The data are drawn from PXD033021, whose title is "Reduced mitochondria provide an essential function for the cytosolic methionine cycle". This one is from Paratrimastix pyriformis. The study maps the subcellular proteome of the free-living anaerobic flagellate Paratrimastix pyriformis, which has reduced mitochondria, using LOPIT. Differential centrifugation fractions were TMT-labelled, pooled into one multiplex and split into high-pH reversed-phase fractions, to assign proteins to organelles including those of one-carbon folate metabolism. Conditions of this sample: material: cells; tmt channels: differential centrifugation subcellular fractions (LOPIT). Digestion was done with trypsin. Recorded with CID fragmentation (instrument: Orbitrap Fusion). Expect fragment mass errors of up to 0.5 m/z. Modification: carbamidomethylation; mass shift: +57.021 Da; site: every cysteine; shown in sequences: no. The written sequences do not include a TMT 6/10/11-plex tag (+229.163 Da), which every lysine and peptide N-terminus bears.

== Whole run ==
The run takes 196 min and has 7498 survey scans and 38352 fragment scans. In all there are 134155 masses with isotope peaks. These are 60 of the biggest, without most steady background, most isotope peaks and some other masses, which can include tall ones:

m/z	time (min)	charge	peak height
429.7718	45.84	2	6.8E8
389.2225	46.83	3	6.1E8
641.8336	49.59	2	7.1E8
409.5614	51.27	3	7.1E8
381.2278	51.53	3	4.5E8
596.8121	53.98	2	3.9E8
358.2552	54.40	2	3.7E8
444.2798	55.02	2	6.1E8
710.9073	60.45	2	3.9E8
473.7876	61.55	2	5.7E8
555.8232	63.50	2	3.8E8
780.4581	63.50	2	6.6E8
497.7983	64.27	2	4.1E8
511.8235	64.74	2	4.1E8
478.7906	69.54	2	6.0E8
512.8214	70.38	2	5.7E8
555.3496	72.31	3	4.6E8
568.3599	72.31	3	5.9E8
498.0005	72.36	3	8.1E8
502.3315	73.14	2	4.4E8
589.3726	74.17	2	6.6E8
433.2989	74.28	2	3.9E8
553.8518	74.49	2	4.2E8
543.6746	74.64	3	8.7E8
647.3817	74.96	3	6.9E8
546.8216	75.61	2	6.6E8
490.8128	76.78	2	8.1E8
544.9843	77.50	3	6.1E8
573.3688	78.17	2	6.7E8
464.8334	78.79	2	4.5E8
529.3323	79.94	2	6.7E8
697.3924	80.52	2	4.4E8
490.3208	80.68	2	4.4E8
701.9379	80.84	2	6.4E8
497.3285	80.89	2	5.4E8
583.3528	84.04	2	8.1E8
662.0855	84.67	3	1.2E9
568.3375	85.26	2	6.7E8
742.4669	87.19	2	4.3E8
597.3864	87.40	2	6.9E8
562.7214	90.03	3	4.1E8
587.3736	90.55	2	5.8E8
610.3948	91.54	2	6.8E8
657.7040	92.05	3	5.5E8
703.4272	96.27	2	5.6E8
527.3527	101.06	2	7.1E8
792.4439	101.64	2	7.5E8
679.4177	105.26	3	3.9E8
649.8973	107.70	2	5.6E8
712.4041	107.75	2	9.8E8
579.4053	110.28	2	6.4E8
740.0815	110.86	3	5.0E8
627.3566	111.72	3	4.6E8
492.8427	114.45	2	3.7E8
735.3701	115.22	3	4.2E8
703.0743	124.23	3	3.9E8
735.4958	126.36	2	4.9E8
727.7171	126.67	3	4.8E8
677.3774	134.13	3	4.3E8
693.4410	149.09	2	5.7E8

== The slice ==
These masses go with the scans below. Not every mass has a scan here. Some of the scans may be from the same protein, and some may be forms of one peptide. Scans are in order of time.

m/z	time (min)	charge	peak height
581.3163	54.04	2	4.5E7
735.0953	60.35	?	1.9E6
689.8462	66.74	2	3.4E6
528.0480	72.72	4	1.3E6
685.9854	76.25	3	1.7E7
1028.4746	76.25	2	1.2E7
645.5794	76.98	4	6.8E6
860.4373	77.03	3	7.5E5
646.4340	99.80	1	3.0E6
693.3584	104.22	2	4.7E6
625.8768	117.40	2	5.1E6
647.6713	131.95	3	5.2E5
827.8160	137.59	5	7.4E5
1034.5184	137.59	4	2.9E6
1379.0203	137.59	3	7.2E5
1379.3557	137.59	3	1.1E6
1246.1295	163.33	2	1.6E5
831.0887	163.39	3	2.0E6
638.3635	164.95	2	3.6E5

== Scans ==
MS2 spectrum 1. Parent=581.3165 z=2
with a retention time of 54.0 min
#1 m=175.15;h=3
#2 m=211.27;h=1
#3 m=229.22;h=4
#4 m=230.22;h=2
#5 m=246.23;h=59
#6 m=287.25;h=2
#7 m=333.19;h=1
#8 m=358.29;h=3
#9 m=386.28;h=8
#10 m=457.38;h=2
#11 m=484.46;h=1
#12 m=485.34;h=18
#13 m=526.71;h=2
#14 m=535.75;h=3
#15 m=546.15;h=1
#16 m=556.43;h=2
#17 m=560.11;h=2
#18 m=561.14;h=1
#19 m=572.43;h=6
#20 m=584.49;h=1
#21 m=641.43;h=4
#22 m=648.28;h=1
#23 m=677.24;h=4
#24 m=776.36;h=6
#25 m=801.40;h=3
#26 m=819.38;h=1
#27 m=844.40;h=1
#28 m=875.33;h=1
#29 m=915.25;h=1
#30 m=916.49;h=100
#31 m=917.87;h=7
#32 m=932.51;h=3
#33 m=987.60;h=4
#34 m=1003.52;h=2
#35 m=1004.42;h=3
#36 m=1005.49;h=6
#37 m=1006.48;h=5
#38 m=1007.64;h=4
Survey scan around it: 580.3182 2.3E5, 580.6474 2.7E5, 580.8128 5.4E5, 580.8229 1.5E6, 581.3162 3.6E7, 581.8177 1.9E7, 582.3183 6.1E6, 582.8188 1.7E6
Putative peptide: GVVVGCDAR
Posterior probability: 99%
Protein: Phosphoglucomutase (PAPYR_2084, A0ABQ8UQT0)
Marked peaks: 916.49 (b7) | 246.23 (y2) | 485.34 (b3) | 386.28 (b2) | 776.36 (y7) | 572.43 (precursor-H2O 2+) | 987.60 (b8) | 641.43 (b5) | 677.24 (y6) | 229.22 (y2-NH3) | 358.29 (a2) | 801.40 (b6) | 175.15 (y1) | 287.25 (b1) | 457.38 (a3)

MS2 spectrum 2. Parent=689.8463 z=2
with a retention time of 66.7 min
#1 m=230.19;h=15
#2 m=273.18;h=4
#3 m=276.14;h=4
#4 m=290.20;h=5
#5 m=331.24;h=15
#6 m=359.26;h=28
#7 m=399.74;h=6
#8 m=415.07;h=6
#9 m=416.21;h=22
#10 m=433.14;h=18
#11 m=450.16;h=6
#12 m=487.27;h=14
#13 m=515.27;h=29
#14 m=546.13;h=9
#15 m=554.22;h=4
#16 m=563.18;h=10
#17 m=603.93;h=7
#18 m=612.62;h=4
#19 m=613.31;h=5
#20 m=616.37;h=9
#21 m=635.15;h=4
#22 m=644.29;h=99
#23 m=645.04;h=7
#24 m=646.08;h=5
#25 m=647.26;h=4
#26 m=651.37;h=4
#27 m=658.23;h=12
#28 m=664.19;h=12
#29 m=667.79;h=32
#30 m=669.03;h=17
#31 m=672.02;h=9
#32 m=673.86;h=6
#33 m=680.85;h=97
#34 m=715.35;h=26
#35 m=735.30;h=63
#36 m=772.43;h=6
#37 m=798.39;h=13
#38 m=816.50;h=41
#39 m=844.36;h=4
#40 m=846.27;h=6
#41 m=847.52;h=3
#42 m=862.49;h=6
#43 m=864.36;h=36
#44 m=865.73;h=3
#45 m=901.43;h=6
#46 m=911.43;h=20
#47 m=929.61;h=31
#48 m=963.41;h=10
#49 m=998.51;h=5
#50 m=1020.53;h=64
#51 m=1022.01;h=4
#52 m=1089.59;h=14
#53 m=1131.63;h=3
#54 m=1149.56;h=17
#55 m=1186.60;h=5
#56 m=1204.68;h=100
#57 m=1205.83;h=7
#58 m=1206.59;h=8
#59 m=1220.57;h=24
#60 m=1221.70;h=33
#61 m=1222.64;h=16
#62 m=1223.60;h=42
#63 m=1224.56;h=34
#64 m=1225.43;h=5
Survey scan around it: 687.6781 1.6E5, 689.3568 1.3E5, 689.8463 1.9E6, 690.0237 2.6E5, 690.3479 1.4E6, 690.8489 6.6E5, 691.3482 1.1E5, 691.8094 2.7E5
Putative peptide: EGVEATLCDR
Posterior probability: 99%
Protein: Phosphoglucomutase (PAPYR_2084, A0ABQ8UQT0)
Marked peaks: 1204.68 (b9) | 644.29 (b4) | 680.85 (precursor-H2O 2+) | 1020.53 (y9) | 735.30 (y6) | 816.50 (b6) | 864.36 (y7) | 929.61 (b7) | 515.27 (b3) | 359.26 (b1) | 715.35 (b5) | 416.21 (b2) | 911.43 (b7-H2O) | 433.14 (y3-NH3 or y7 2+) | 331.24 (a1) | 487.27 (a3) | 1089.59 (b8) | 798.39 (b6-H2O) | 664.19 (y5) | 963.41 (y8) | 563.18 (y4) | 546.13 (y4-NH3) | 616.37 (a4) | 1205.83 (b9 13C) | 846.27 (y7-H2O) | 450.16 (y3) | 901.43 (a7) | 1186.60 (b9-H2O) | 290.20 (y2) | 273.18 (y2-NH3)

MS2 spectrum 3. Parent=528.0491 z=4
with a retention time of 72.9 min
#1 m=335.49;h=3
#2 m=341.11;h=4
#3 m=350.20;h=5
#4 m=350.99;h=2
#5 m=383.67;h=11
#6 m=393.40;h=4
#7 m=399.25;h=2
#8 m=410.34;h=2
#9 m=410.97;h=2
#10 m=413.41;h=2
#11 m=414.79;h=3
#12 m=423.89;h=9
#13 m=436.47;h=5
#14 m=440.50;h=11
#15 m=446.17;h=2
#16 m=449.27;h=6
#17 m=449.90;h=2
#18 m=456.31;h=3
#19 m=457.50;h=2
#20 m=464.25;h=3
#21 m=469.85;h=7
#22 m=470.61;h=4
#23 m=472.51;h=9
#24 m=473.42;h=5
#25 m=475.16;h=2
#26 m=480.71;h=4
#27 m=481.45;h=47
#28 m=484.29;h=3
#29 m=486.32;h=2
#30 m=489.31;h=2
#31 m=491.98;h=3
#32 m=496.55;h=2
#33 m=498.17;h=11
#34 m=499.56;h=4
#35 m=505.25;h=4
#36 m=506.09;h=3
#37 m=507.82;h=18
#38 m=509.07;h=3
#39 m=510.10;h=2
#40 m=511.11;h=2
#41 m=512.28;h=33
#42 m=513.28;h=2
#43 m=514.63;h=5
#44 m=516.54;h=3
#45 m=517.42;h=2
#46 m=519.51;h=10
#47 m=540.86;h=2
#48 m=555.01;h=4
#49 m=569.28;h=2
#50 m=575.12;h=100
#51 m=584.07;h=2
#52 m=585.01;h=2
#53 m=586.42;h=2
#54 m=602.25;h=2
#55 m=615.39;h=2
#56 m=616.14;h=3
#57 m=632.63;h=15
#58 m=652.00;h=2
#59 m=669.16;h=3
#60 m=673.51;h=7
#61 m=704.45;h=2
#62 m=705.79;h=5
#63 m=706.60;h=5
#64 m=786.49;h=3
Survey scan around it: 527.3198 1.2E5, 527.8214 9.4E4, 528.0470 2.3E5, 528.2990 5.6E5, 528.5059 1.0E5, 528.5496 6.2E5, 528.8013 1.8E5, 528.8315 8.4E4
Putative peptide: MHSNM(+15.99)DPLLRPPVK
Posterior probability: 90%
Competing matches: M(+15.99)HSNMDPLLRPPVK (confidence 5%)
Positional isomers that this scan does not fully resolve.
Protein: Phosphoglucomutase (PAPYR_2084, A0ABQ8UQT0)
Marked peaks (best match): 575.12 (y8 2+) | 481.45 (b6 2+) | 632.63 (y9 2+) | 383.67 (y8 3+) | 498.17 (b2) | 423.89 (b5 2+)

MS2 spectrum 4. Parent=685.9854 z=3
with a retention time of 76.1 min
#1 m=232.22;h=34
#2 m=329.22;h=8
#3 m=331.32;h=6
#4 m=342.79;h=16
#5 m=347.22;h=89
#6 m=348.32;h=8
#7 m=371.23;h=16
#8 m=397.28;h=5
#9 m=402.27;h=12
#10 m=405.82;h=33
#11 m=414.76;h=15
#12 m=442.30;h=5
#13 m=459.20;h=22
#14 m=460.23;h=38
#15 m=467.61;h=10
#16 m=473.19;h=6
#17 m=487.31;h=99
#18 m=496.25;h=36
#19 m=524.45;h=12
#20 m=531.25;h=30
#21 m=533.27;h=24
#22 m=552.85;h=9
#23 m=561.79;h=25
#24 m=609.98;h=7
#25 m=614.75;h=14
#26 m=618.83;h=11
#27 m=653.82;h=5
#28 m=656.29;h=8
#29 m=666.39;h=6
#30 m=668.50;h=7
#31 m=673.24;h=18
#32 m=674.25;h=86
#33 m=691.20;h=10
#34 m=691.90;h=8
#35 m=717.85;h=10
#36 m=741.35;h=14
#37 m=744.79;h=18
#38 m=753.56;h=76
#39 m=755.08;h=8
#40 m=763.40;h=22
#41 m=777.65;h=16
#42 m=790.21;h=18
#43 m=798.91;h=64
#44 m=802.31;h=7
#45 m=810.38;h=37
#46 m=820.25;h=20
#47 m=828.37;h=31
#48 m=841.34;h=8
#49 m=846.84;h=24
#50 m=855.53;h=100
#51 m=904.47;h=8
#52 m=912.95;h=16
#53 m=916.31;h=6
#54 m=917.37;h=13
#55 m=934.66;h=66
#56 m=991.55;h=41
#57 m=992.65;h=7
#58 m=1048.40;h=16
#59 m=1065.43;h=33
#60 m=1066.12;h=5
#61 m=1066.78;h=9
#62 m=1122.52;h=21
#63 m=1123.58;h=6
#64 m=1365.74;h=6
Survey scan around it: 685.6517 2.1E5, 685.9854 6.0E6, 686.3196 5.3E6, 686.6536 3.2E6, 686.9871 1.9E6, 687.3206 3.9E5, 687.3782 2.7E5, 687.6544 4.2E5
Putative peptide: TAGPQGSYMNECAIDGR
Posterior probability: 99%
Protein: Phosphoglucomutase (PAPYR_2084, A0ABQ8UQT0)
Marked peaks: 855.53 (b14 2+) | 487.31 (b8-H2O 2+) | 347.22 (y3) | 674.25 (b11-H2O 2+ or y6-NH3) | 934.66 (y8) | 798.91 (b13 2+) | 991.55 (b8) | 460.23 (y4) | 810.38 (b7-H2O) | 496.25 (b8 2+) | 232.22 (y2) | 1065.43 (y9) | 531.25 (y5) | 561.79 (b9 2+) | 533.27 (y9 2+) | 459.20 (b3) | 763.40 (b12 2+) | 1122.52 (b9) | 820.25 (y7) | 673.24 (y6-H2O) | 1048.40 (y9-NH3) | 342.79 (b5 2+) | 912.95 (b15 2+) | 371.23 (b6 2+) | 414.76 (b7 2+) | 614.75 (y10 2+) | 741.35 (b6) | 917.37 (y8-NH3) | 402.27 (b2) | 618.83 (b10 2+) | 467.61 (y8 2+) | 691.20 (y6) | 552.85 (b9-H2O 2+) | 656.29 (a5) | 329.22 (y3-H2O) | 802.31 (y7-H2O) | 609.98 (b10-H2O 2+) | 992.65 (b8 13C) | 331.32 (b1) | 666.39 (b5-H2O) | 1365.74 (b11) | 916.31 (y8-H2O) | 1123.58 (b9 13C)

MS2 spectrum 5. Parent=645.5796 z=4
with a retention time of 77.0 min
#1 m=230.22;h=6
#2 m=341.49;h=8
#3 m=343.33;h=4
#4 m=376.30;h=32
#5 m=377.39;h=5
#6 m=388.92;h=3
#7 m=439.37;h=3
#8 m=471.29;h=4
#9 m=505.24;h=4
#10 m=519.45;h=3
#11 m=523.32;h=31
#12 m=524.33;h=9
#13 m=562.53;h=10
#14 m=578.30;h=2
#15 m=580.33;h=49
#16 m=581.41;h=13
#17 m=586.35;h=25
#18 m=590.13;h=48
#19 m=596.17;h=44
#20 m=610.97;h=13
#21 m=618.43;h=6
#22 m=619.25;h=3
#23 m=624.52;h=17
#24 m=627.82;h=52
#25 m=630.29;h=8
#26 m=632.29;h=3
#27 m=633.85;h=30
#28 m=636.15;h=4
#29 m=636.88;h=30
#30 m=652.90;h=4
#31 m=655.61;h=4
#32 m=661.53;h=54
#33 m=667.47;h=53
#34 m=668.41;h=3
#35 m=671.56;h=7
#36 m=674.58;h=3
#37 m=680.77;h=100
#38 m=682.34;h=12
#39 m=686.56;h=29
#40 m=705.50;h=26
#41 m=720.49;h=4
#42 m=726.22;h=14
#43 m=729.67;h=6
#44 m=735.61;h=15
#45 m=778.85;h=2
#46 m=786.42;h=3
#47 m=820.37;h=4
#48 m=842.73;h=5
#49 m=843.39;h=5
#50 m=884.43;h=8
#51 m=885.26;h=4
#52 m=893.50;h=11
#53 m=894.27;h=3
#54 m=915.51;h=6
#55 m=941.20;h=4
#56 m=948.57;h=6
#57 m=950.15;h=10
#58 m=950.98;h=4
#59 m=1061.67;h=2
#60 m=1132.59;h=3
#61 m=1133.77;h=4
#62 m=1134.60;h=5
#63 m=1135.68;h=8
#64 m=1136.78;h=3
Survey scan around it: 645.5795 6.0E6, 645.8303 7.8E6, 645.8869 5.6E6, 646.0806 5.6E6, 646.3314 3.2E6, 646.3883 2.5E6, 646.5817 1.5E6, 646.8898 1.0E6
Putative peptide: AVAQTEHCHYEETLTGFK
Posterior probability: 85%
Protein: Phosphoglucomutase (PAPYR_2084, A0ABQ8UQT0)
Marked peaks: 667.47 (b15 3+) | 580.33 (y3) | 596.17 (b13 3+) | 376.30 (y1) | 523.32 (y2) | 633.85 (b14 3+) | 686.56 (b16 3+) | 735.61 (b17 3+) | 581.41 (y3 13C) | 682.34 (b5-H2O) | 893.50 (b13 2+) | 950.15 (b14 2+) | 562.53 (b12 3+ or y3-H2O) | 524.33 (y2 13C) | 1135.68 (y8-H2O) | 948.57 (b7-H2O) | 377.39 (y1 13C) | 471.29 (b3) | 1136.78 (y8-H2O 13C) | 632.29 (b9 2+)

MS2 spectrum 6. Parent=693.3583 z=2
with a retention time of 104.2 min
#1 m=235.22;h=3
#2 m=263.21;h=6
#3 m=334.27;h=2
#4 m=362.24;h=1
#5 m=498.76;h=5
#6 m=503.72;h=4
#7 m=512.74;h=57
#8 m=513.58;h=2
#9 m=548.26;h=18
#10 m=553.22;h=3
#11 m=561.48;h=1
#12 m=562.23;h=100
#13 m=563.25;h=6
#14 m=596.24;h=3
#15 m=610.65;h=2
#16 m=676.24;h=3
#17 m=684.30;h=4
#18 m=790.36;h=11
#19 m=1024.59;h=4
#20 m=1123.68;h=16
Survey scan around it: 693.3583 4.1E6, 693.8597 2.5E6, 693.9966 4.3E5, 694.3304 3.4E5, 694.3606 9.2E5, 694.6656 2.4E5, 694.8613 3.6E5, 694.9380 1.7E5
Putative peptide: DICATPHVPF
Posterior probability: 85%
Protein: Phosphoglucomutase (PAPYR_2084, A0ABQ8UQT0)
Marked peaks: 562.23 (b8 2+) | 512.74 (b7 2+) | 1123.68 (b8) | 790.36 (b5) | 263.21 (y2) | 1024.59 (b7) | 684.30 (precursor-H2O 2+) | 596.24 (y5) | 362.24 (y3)

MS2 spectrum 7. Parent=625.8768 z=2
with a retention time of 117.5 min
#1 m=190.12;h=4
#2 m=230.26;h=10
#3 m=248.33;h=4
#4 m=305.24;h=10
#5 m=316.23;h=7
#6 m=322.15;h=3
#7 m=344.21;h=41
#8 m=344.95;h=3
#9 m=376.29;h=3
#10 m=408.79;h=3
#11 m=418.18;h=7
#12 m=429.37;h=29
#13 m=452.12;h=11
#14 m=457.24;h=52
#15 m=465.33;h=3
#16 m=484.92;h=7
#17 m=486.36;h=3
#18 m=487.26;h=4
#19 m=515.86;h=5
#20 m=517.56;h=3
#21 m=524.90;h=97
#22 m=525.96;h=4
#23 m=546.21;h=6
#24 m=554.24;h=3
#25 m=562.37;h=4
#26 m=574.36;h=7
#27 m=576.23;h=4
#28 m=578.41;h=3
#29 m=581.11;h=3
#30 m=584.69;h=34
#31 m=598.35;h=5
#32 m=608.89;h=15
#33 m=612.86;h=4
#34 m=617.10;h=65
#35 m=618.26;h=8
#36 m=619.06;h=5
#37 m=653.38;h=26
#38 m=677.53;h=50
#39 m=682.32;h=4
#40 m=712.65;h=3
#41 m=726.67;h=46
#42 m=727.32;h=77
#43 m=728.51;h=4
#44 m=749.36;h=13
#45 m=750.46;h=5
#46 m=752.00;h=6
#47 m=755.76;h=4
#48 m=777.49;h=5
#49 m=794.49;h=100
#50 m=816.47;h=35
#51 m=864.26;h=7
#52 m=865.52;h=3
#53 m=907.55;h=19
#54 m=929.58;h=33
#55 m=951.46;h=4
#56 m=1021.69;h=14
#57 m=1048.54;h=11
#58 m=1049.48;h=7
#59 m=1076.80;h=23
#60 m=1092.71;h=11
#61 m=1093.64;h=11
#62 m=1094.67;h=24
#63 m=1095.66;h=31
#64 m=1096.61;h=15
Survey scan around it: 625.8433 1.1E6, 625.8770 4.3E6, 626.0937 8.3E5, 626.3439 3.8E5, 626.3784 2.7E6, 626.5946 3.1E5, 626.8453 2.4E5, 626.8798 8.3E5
Putative peptide: NIPVYLFR
Posterior probability: 99%
Protein: Phosphoglucomutase (PAPYR_2084, A0ABQ8UQT0)
Marked peaks: 794.49 (y6) | 617.10 (precursor-H2O 2+) | 457.24 (b2) | 344.21 (b1) | 816.47 (b5) | 929.58 (b6) | 429.37 (a2) | 653.38 (b4) | 1076.80 (b7) | 907.55 (y7) | 305.24 (y2-NH3) | 418.18 (y3-NH3) | 316.23 (a1) | 598.35 (y4) | 777.49 (y6-NH3) | 554.24 (b3) | 322.15 (y2)

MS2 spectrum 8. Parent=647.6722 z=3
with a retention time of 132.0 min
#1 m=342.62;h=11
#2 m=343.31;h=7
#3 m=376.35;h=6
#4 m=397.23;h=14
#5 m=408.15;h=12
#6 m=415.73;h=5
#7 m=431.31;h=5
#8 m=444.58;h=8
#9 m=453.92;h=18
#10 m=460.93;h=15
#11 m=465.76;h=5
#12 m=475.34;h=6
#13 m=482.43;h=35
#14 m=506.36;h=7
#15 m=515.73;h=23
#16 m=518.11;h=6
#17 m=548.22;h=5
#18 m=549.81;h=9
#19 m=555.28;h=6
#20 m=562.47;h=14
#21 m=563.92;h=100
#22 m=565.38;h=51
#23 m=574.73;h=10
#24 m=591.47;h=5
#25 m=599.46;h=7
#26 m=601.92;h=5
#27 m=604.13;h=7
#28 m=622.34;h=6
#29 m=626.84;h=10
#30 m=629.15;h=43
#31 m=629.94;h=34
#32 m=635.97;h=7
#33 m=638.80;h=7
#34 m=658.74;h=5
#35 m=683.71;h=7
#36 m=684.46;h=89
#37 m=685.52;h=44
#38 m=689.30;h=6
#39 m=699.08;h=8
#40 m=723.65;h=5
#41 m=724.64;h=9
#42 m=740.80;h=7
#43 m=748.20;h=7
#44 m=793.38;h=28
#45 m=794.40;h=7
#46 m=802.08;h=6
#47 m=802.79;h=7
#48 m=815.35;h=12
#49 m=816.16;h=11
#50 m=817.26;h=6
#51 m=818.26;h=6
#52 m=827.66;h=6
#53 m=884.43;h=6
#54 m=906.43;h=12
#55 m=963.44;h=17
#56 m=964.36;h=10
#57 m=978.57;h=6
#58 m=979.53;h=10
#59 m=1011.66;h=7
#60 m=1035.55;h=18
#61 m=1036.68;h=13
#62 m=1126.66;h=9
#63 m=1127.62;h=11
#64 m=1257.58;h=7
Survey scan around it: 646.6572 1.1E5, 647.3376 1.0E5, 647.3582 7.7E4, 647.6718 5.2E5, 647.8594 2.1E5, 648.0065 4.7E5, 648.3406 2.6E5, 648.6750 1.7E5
Putative peptide: AYEEAIGYMPADLIR
Posterior probability: 90%
Protein: Phosphoglucomutase (PAPYR_2084, A0ABQ8UQT0)
Marked peaks: 563.92 (b8 2+) | 684.46 (y6) | 565.38 (a3) | 685.52 (y6 13C) | 629.15 (b9 2+) | 482.43 (b7 2+) | 793.38 (b5) | 1035.55 (y9) | 453.92 (b6 2+) | 963.44 (b7) | 397.23 (b5 2+) | 1036.68 (y9 13C) | 815.35 (y7) | 906.43 (b6) | 408.15 (y7 2+) | 342.62 (y6 2+) | 574.73 (y10 2+) | 964.36 (b7 13C) | 1126.66 (b8) | 794.40 (b5 13C) | 1257.58 (b9) | 978.57 (y8)

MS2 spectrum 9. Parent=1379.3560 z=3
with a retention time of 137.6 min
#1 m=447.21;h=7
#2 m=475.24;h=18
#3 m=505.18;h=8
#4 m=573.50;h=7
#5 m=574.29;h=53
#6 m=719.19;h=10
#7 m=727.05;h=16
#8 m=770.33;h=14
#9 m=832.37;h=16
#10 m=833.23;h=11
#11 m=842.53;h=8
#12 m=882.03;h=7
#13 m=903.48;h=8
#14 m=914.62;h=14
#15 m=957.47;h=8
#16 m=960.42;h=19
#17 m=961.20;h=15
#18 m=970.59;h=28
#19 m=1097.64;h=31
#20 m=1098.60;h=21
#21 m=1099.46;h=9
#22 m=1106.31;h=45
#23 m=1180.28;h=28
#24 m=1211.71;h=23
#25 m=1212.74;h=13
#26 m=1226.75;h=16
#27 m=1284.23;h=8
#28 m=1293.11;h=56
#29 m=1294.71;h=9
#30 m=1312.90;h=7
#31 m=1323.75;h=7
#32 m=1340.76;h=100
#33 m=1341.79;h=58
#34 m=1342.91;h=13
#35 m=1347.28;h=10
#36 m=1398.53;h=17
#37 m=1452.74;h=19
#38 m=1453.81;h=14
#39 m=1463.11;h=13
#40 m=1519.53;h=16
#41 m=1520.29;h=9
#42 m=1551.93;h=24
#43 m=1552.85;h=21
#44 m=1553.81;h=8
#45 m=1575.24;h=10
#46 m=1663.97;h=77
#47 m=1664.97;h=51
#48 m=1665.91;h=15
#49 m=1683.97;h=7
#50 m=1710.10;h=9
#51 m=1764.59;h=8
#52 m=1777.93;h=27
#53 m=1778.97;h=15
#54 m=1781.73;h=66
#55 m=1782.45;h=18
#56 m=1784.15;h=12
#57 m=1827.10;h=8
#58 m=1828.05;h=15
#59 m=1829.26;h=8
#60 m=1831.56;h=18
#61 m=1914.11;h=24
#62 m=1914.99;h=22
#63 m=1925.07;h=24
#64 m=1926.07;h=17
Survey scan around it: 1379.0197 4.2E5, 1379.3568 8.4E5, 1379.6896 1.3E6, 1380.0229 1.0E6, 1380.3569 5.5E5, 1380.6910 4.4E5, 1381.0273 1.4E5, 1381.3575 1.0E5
Putative peptide: NMVPVAEQIEPNPEFPTVSYPN(+0.98)PEEHGALTLAMQR
Posterior probability: 80%
Competing matches: NMVPVAEQIEPNPEFPTVSYPNPEEHGALTLAMQR selected as M+1 (confidence 5%)
The 1 Da shift has two readings: isotope or deamidation.
Protein: Phosphoglucomutase (PAPYR_2084, A0ABQ8UQT0)
Marked peaks (best match): 1340.76 (b10) | 1781.73 (y32 2+) | 1341.79 (b10 13C) | 1293.11 (y23 2+) | 574.29 (b3) | 1106.31 (y20 2+) | 1097.64 (y10) | 1180.28 (y21 2+) | 970.59 (b7) | 1777.93 (b14) | 1551.93 (b12) | 1925.07 (b15) | 1211.71 (b9) | 1552.85 (b12 13C) | 1452.74 (y13) | 475.24 (b2) | 1831.56 (y33 2+) | 1926.07 (b15 13C) | 1398.53 (y25 2+) | 1226.75 (y11) | 832.37 (y7) | 727.05 (y13 2+) | 1778.97 (b14 13C) | 1828.05 (y16) | 914.62 (y16 2+) | 1453.81 (y13 13C) | 1463.11 (y26 2+) | 1212.74 (b9 13C) | 903.48 (y8) | 505.18 (y4) | 1284.23 (y23-H2O 2+) | 1683.97 (y30 2+) | 447.21 (a2) | 1312.90 (a10) | 1323.75 (b10-NH3)

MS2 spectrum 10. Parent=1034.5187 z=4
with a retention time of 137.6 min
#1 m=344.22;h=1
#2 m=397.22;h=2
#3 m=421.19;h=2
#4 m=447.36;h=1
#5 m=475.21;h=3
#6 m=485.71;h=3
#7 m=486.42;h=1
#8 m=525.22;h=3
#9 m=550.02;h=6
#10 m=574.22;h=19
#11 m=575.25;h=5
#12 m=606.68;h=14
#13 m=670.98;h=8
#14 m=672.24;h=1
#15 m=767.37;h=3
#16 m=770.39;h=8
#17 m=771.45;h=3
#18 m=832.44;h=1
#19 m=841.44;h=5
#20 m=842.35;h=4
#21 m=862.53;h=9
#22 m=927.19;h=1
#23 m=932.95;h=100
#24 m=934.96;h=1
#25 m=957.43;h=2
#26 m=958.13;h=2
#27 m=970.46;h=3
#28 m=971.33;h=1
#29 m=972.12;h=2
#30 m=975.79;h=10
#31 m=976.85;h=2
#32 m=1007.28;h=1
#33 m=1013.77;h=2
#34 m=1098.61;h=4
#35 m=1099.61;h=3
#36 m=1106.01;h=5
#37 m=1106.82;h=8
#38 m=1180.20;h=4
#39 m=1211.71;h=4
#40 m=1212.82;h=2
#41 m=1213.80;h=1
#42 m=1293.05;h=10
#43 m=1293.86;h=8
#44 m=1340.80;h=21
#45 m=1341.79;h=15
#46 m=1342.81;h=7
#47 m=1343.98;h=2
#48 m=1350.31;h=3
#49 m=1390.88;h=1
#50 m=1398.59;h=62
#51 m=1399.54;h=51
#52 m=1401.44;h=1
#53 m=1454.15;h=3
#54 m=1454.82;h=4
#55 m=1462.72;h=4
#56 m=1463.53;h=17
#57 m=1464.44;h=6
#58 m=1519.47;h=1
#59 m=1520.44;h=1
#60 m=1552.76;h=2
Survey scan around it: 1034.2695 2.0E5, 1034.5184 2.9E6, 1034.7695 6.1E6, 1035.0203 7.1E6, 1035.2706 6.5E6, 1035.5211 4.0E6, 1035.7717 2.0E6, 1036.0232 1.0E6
Putative peptide: NMVPVAEQIEPNPEFPTVSYPNPEEHGALTLAMQR
Posterior probability: 90%
Protein: Phosphoglucomutase (PAPYR_2084, A0ABQ8UQT0)
Marked peaks: 932.95 (y25 3+) | 1398.59 (y25 2+) | 1340.80 (b10 or y24-H2O 2+) | 574.22 (b3) | 606.68 (b9 2+) | 975.79 (y26 3+) | 1293.05 (y23 2+) | 862.53 (y23 3+) | 670.98 (b10 2+) | 770.39 (b5) | 575.25 (b3 13C) | 841.44 (b6) | 1106.01 (y20 2+) | 1098.61 (b8) | 1462.72 (y26 2+) | 1211.71 (b9) | 771.45 (b5 13C) | 475.21 (b2) | 970.46 (b7) | 1099.61 (b8 13C) | 957.43 (y17 2+) | 1212.82 (b9 13C) | 971.33 (b7 13C)

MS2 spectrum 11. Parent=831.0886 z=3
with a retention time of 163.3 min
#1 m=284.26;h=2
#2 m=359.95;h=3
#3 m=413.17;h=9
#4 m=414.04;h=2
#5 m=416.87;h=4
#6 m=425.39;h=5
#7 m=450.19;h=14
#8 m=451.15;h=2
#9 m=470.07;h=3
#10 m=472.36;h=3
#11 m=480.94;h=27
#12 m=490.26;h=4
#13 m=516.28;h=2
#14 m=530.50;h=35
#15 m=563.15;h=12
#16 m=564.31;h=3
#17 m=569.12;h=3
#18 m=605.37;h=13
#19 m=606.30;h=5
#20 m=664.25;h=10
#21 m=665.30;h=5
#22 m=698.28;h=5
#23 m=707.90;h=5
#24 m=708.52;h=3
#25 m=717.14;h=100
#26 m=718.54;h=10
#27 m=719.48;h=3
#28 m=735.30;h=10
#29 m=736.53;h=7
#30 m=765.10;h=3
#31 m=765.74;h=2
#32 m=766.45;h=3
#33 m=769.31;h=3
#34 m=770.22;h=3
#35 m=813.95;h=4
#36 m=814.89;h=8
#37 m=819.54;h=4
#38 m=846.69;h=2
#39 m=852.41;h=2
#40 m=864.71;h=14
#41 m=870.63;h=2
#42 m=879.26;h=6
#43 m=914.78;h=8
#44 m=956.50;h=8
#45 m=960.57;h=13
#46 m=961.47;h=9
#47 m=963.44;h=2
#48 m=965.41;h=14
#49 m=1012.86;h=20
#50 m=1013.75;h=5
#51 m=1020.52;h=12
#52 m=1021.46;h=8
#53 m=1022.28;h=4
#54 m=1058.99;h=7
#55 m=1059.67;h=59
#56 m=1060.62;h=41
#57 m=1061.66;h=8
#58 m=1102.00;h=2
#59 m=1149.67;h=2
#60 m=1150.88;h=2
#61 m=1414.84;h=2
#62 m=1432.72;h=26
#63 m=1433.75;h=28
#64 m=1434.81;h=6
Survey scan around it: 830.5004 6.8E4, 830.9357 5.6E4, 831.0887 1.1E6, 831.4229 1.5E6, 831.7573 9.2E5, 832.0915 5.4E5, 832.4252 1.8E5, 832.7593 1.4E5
Relative to scan 2, this peptide measures about 1112.57 Da heavier. Recurring here: that scan's y3, y4, y5, y6, y8 and y9.
Putative peptide: FIDLNQVPWEGVEATLCDR
Posterior probability: 99%
Protein: Phosphoglucomutase (PAPYR_2084, A0ABQ8UQT0)
Marked peaks: 717.14 (y12 2+) | 1059.67 (b7) | 1060.62 (b7 13C) | 530.50 (b7 2+) | 1433.75 (y12 13C) | 480.94 (b6 2+) | 1432.72 (y12) | 1012.86 (b16-H2O 2+) | 450.19 (y3) | 965.41 (b15 2+) | 605.37 (b3) | 960.57 (b6) | 563.15 (y4) | 1020.52 (y9) | 735.30 (y6) | 664.25 (y5) | 718.54 (b4) | 961.47 (b6 13C) | 814.89 (b12 2+) | 914.78 (b14 2+) | 1021.46 (y9 13C) | 606.30 (b3 13C) | 707.90 (y12-H2O 2+) | 665.30 (y5 13C) | 490.26 (b2) | 766.45 (y13 2+) | 765.10 (b11 2+) | 564.31 (y4 13C) | 472.36 (b2-H2O) | 719.48 (b4 13C) | 451.15 (y3 13C) | 963.44 (y8) | 1149.67 (y10)

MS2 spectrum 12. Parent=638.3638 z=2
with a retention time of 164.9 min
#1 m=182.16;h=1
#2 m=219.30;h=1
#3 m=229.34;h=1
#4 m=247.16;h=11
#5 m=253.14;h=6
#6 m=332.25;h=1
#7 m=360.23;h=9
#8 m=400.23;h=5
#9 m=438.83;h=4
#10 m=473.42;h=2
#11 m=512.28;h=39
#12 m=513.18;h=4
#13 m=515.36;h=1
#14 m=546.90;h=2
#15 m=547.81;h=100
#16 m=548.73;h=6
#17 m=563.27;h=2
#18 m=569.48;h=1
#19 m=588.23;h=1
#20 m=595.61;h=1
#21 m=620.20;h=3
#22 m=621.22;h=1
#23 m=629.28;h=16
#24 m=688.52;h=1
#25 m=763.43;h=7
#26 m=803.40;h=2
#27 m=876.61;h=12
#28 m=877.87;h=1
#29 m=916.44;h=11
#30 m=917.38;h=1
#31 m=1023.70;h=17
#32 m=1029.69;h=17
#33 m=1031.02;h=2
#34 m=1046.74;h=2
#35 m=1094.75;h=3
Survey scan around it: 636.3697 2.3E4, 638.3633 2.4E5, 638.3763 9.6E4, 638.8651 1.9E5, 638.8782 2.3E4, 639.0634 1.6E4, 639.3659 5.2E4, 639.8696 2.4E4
Putative peptide: LGYTVLFAY
Posterior probability: 98%
Protein: Phosphoglucomutase (PAPYR_2084, A0ABQ8UQT0)
Marked peaks: 1023.70 (b7) | 629.28 (precursor-H2O 2+) | 876.61 (b6 or y7) | 763.43 (b5) | 253.14 (y2) | 1094.75 (b8) | 182.16 (y1)

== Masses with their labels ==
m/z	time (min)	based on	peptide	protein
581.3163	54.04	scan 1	GVVVGCDAR	Phosphoglucomutase (A0ABQ8UQT0)
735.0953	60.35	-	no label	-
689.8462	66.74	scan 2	EGVEATLCDR	Phosphoglucomutase (A0ABQ8UQT0)
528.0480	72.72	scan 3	MHSNM(+15.99)DPLLRPPVK (site uncertain)	Phosphoglucomutase (A0ABQ8UQT0)
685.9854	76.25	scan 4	TAGPQGSYMNECAIDGR	Phosphoglucomutase (A0ABQ8UQT0)
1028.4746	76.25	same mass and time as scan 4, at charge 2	TAGPQGSYMNECAIDGR	Phosphoglucomutase (A0ABQ8UQT0)
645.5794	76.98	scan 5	AVAQTEHCHYEETLTGFK	Phosphoglucomutase (A0ABQ8UQT0)
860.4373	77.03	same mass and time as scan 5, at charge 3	AVAQTEHCHYEETLTGFK	Phosphoglucomutase (A0ABQ8UQT0)
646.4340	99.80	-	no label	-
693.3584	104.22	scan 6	DICATPHVPF	Phosphoglucomutase (A0ABQ8UQT0)
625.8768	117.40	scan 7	NIPVYLFR	Phosphoglucomutase (A0ABQ8UQT0)
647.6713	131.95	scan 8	AYEEAIGYMPADLIR	Phosphoglucomutase (A0ABQ8UQT0)
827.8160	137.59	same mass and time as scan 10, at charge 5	NMVPVAEQIEPNPEFPTVSYPNPEEHGALTLAMQR	Phosphoglucomutase (A0ABQ8UQT0)
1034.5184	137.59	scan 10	NMVPVAEQIEPNPEFPTVSYPNPEEHGALTLAMQR	Phosphoglucomutase (A0ABQ8UQT0)
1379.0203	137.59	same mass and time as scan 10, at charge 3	NMVPVAEQIEPNPEFPTVSYPNPEEHGALTLAMQR	Phosphoglucomutase (A0ABQ8UQT0)
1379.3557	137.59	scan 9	NMVPVAEQIEPNPEFPTVSYPN(+0.98)PEEHGALTLAMQR (uncertain)	Phosphoglucomutase (A0ABQ8UQT0)
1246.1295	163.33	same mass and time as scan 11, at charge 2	FIDLNQVPWEGVEATLCDR	Phosphoglucomutase (A0ABQ8UQT0)
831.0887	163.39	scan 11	FIDLNQVPWEGVEATLCDR	Phosphoglucomutase (A0ABQ8UQT0)
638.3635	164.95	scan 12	LGYTVLFAY	Phosphoglucomutase (A0ABQ8UQT0)

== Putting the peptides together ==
- Scans 1, 2, 3, 4, 5, 6, 7, 8, 9, 10, 11 and 12: 11 peptides of Phosphoglucomutase (PAPYR_2084, A0ABQ8UQT0). These scans cover residues 92-100, 118-135, 181-199, 226-239, 265-299, 371-388, 400-421 and 484-500 of its 597 residues.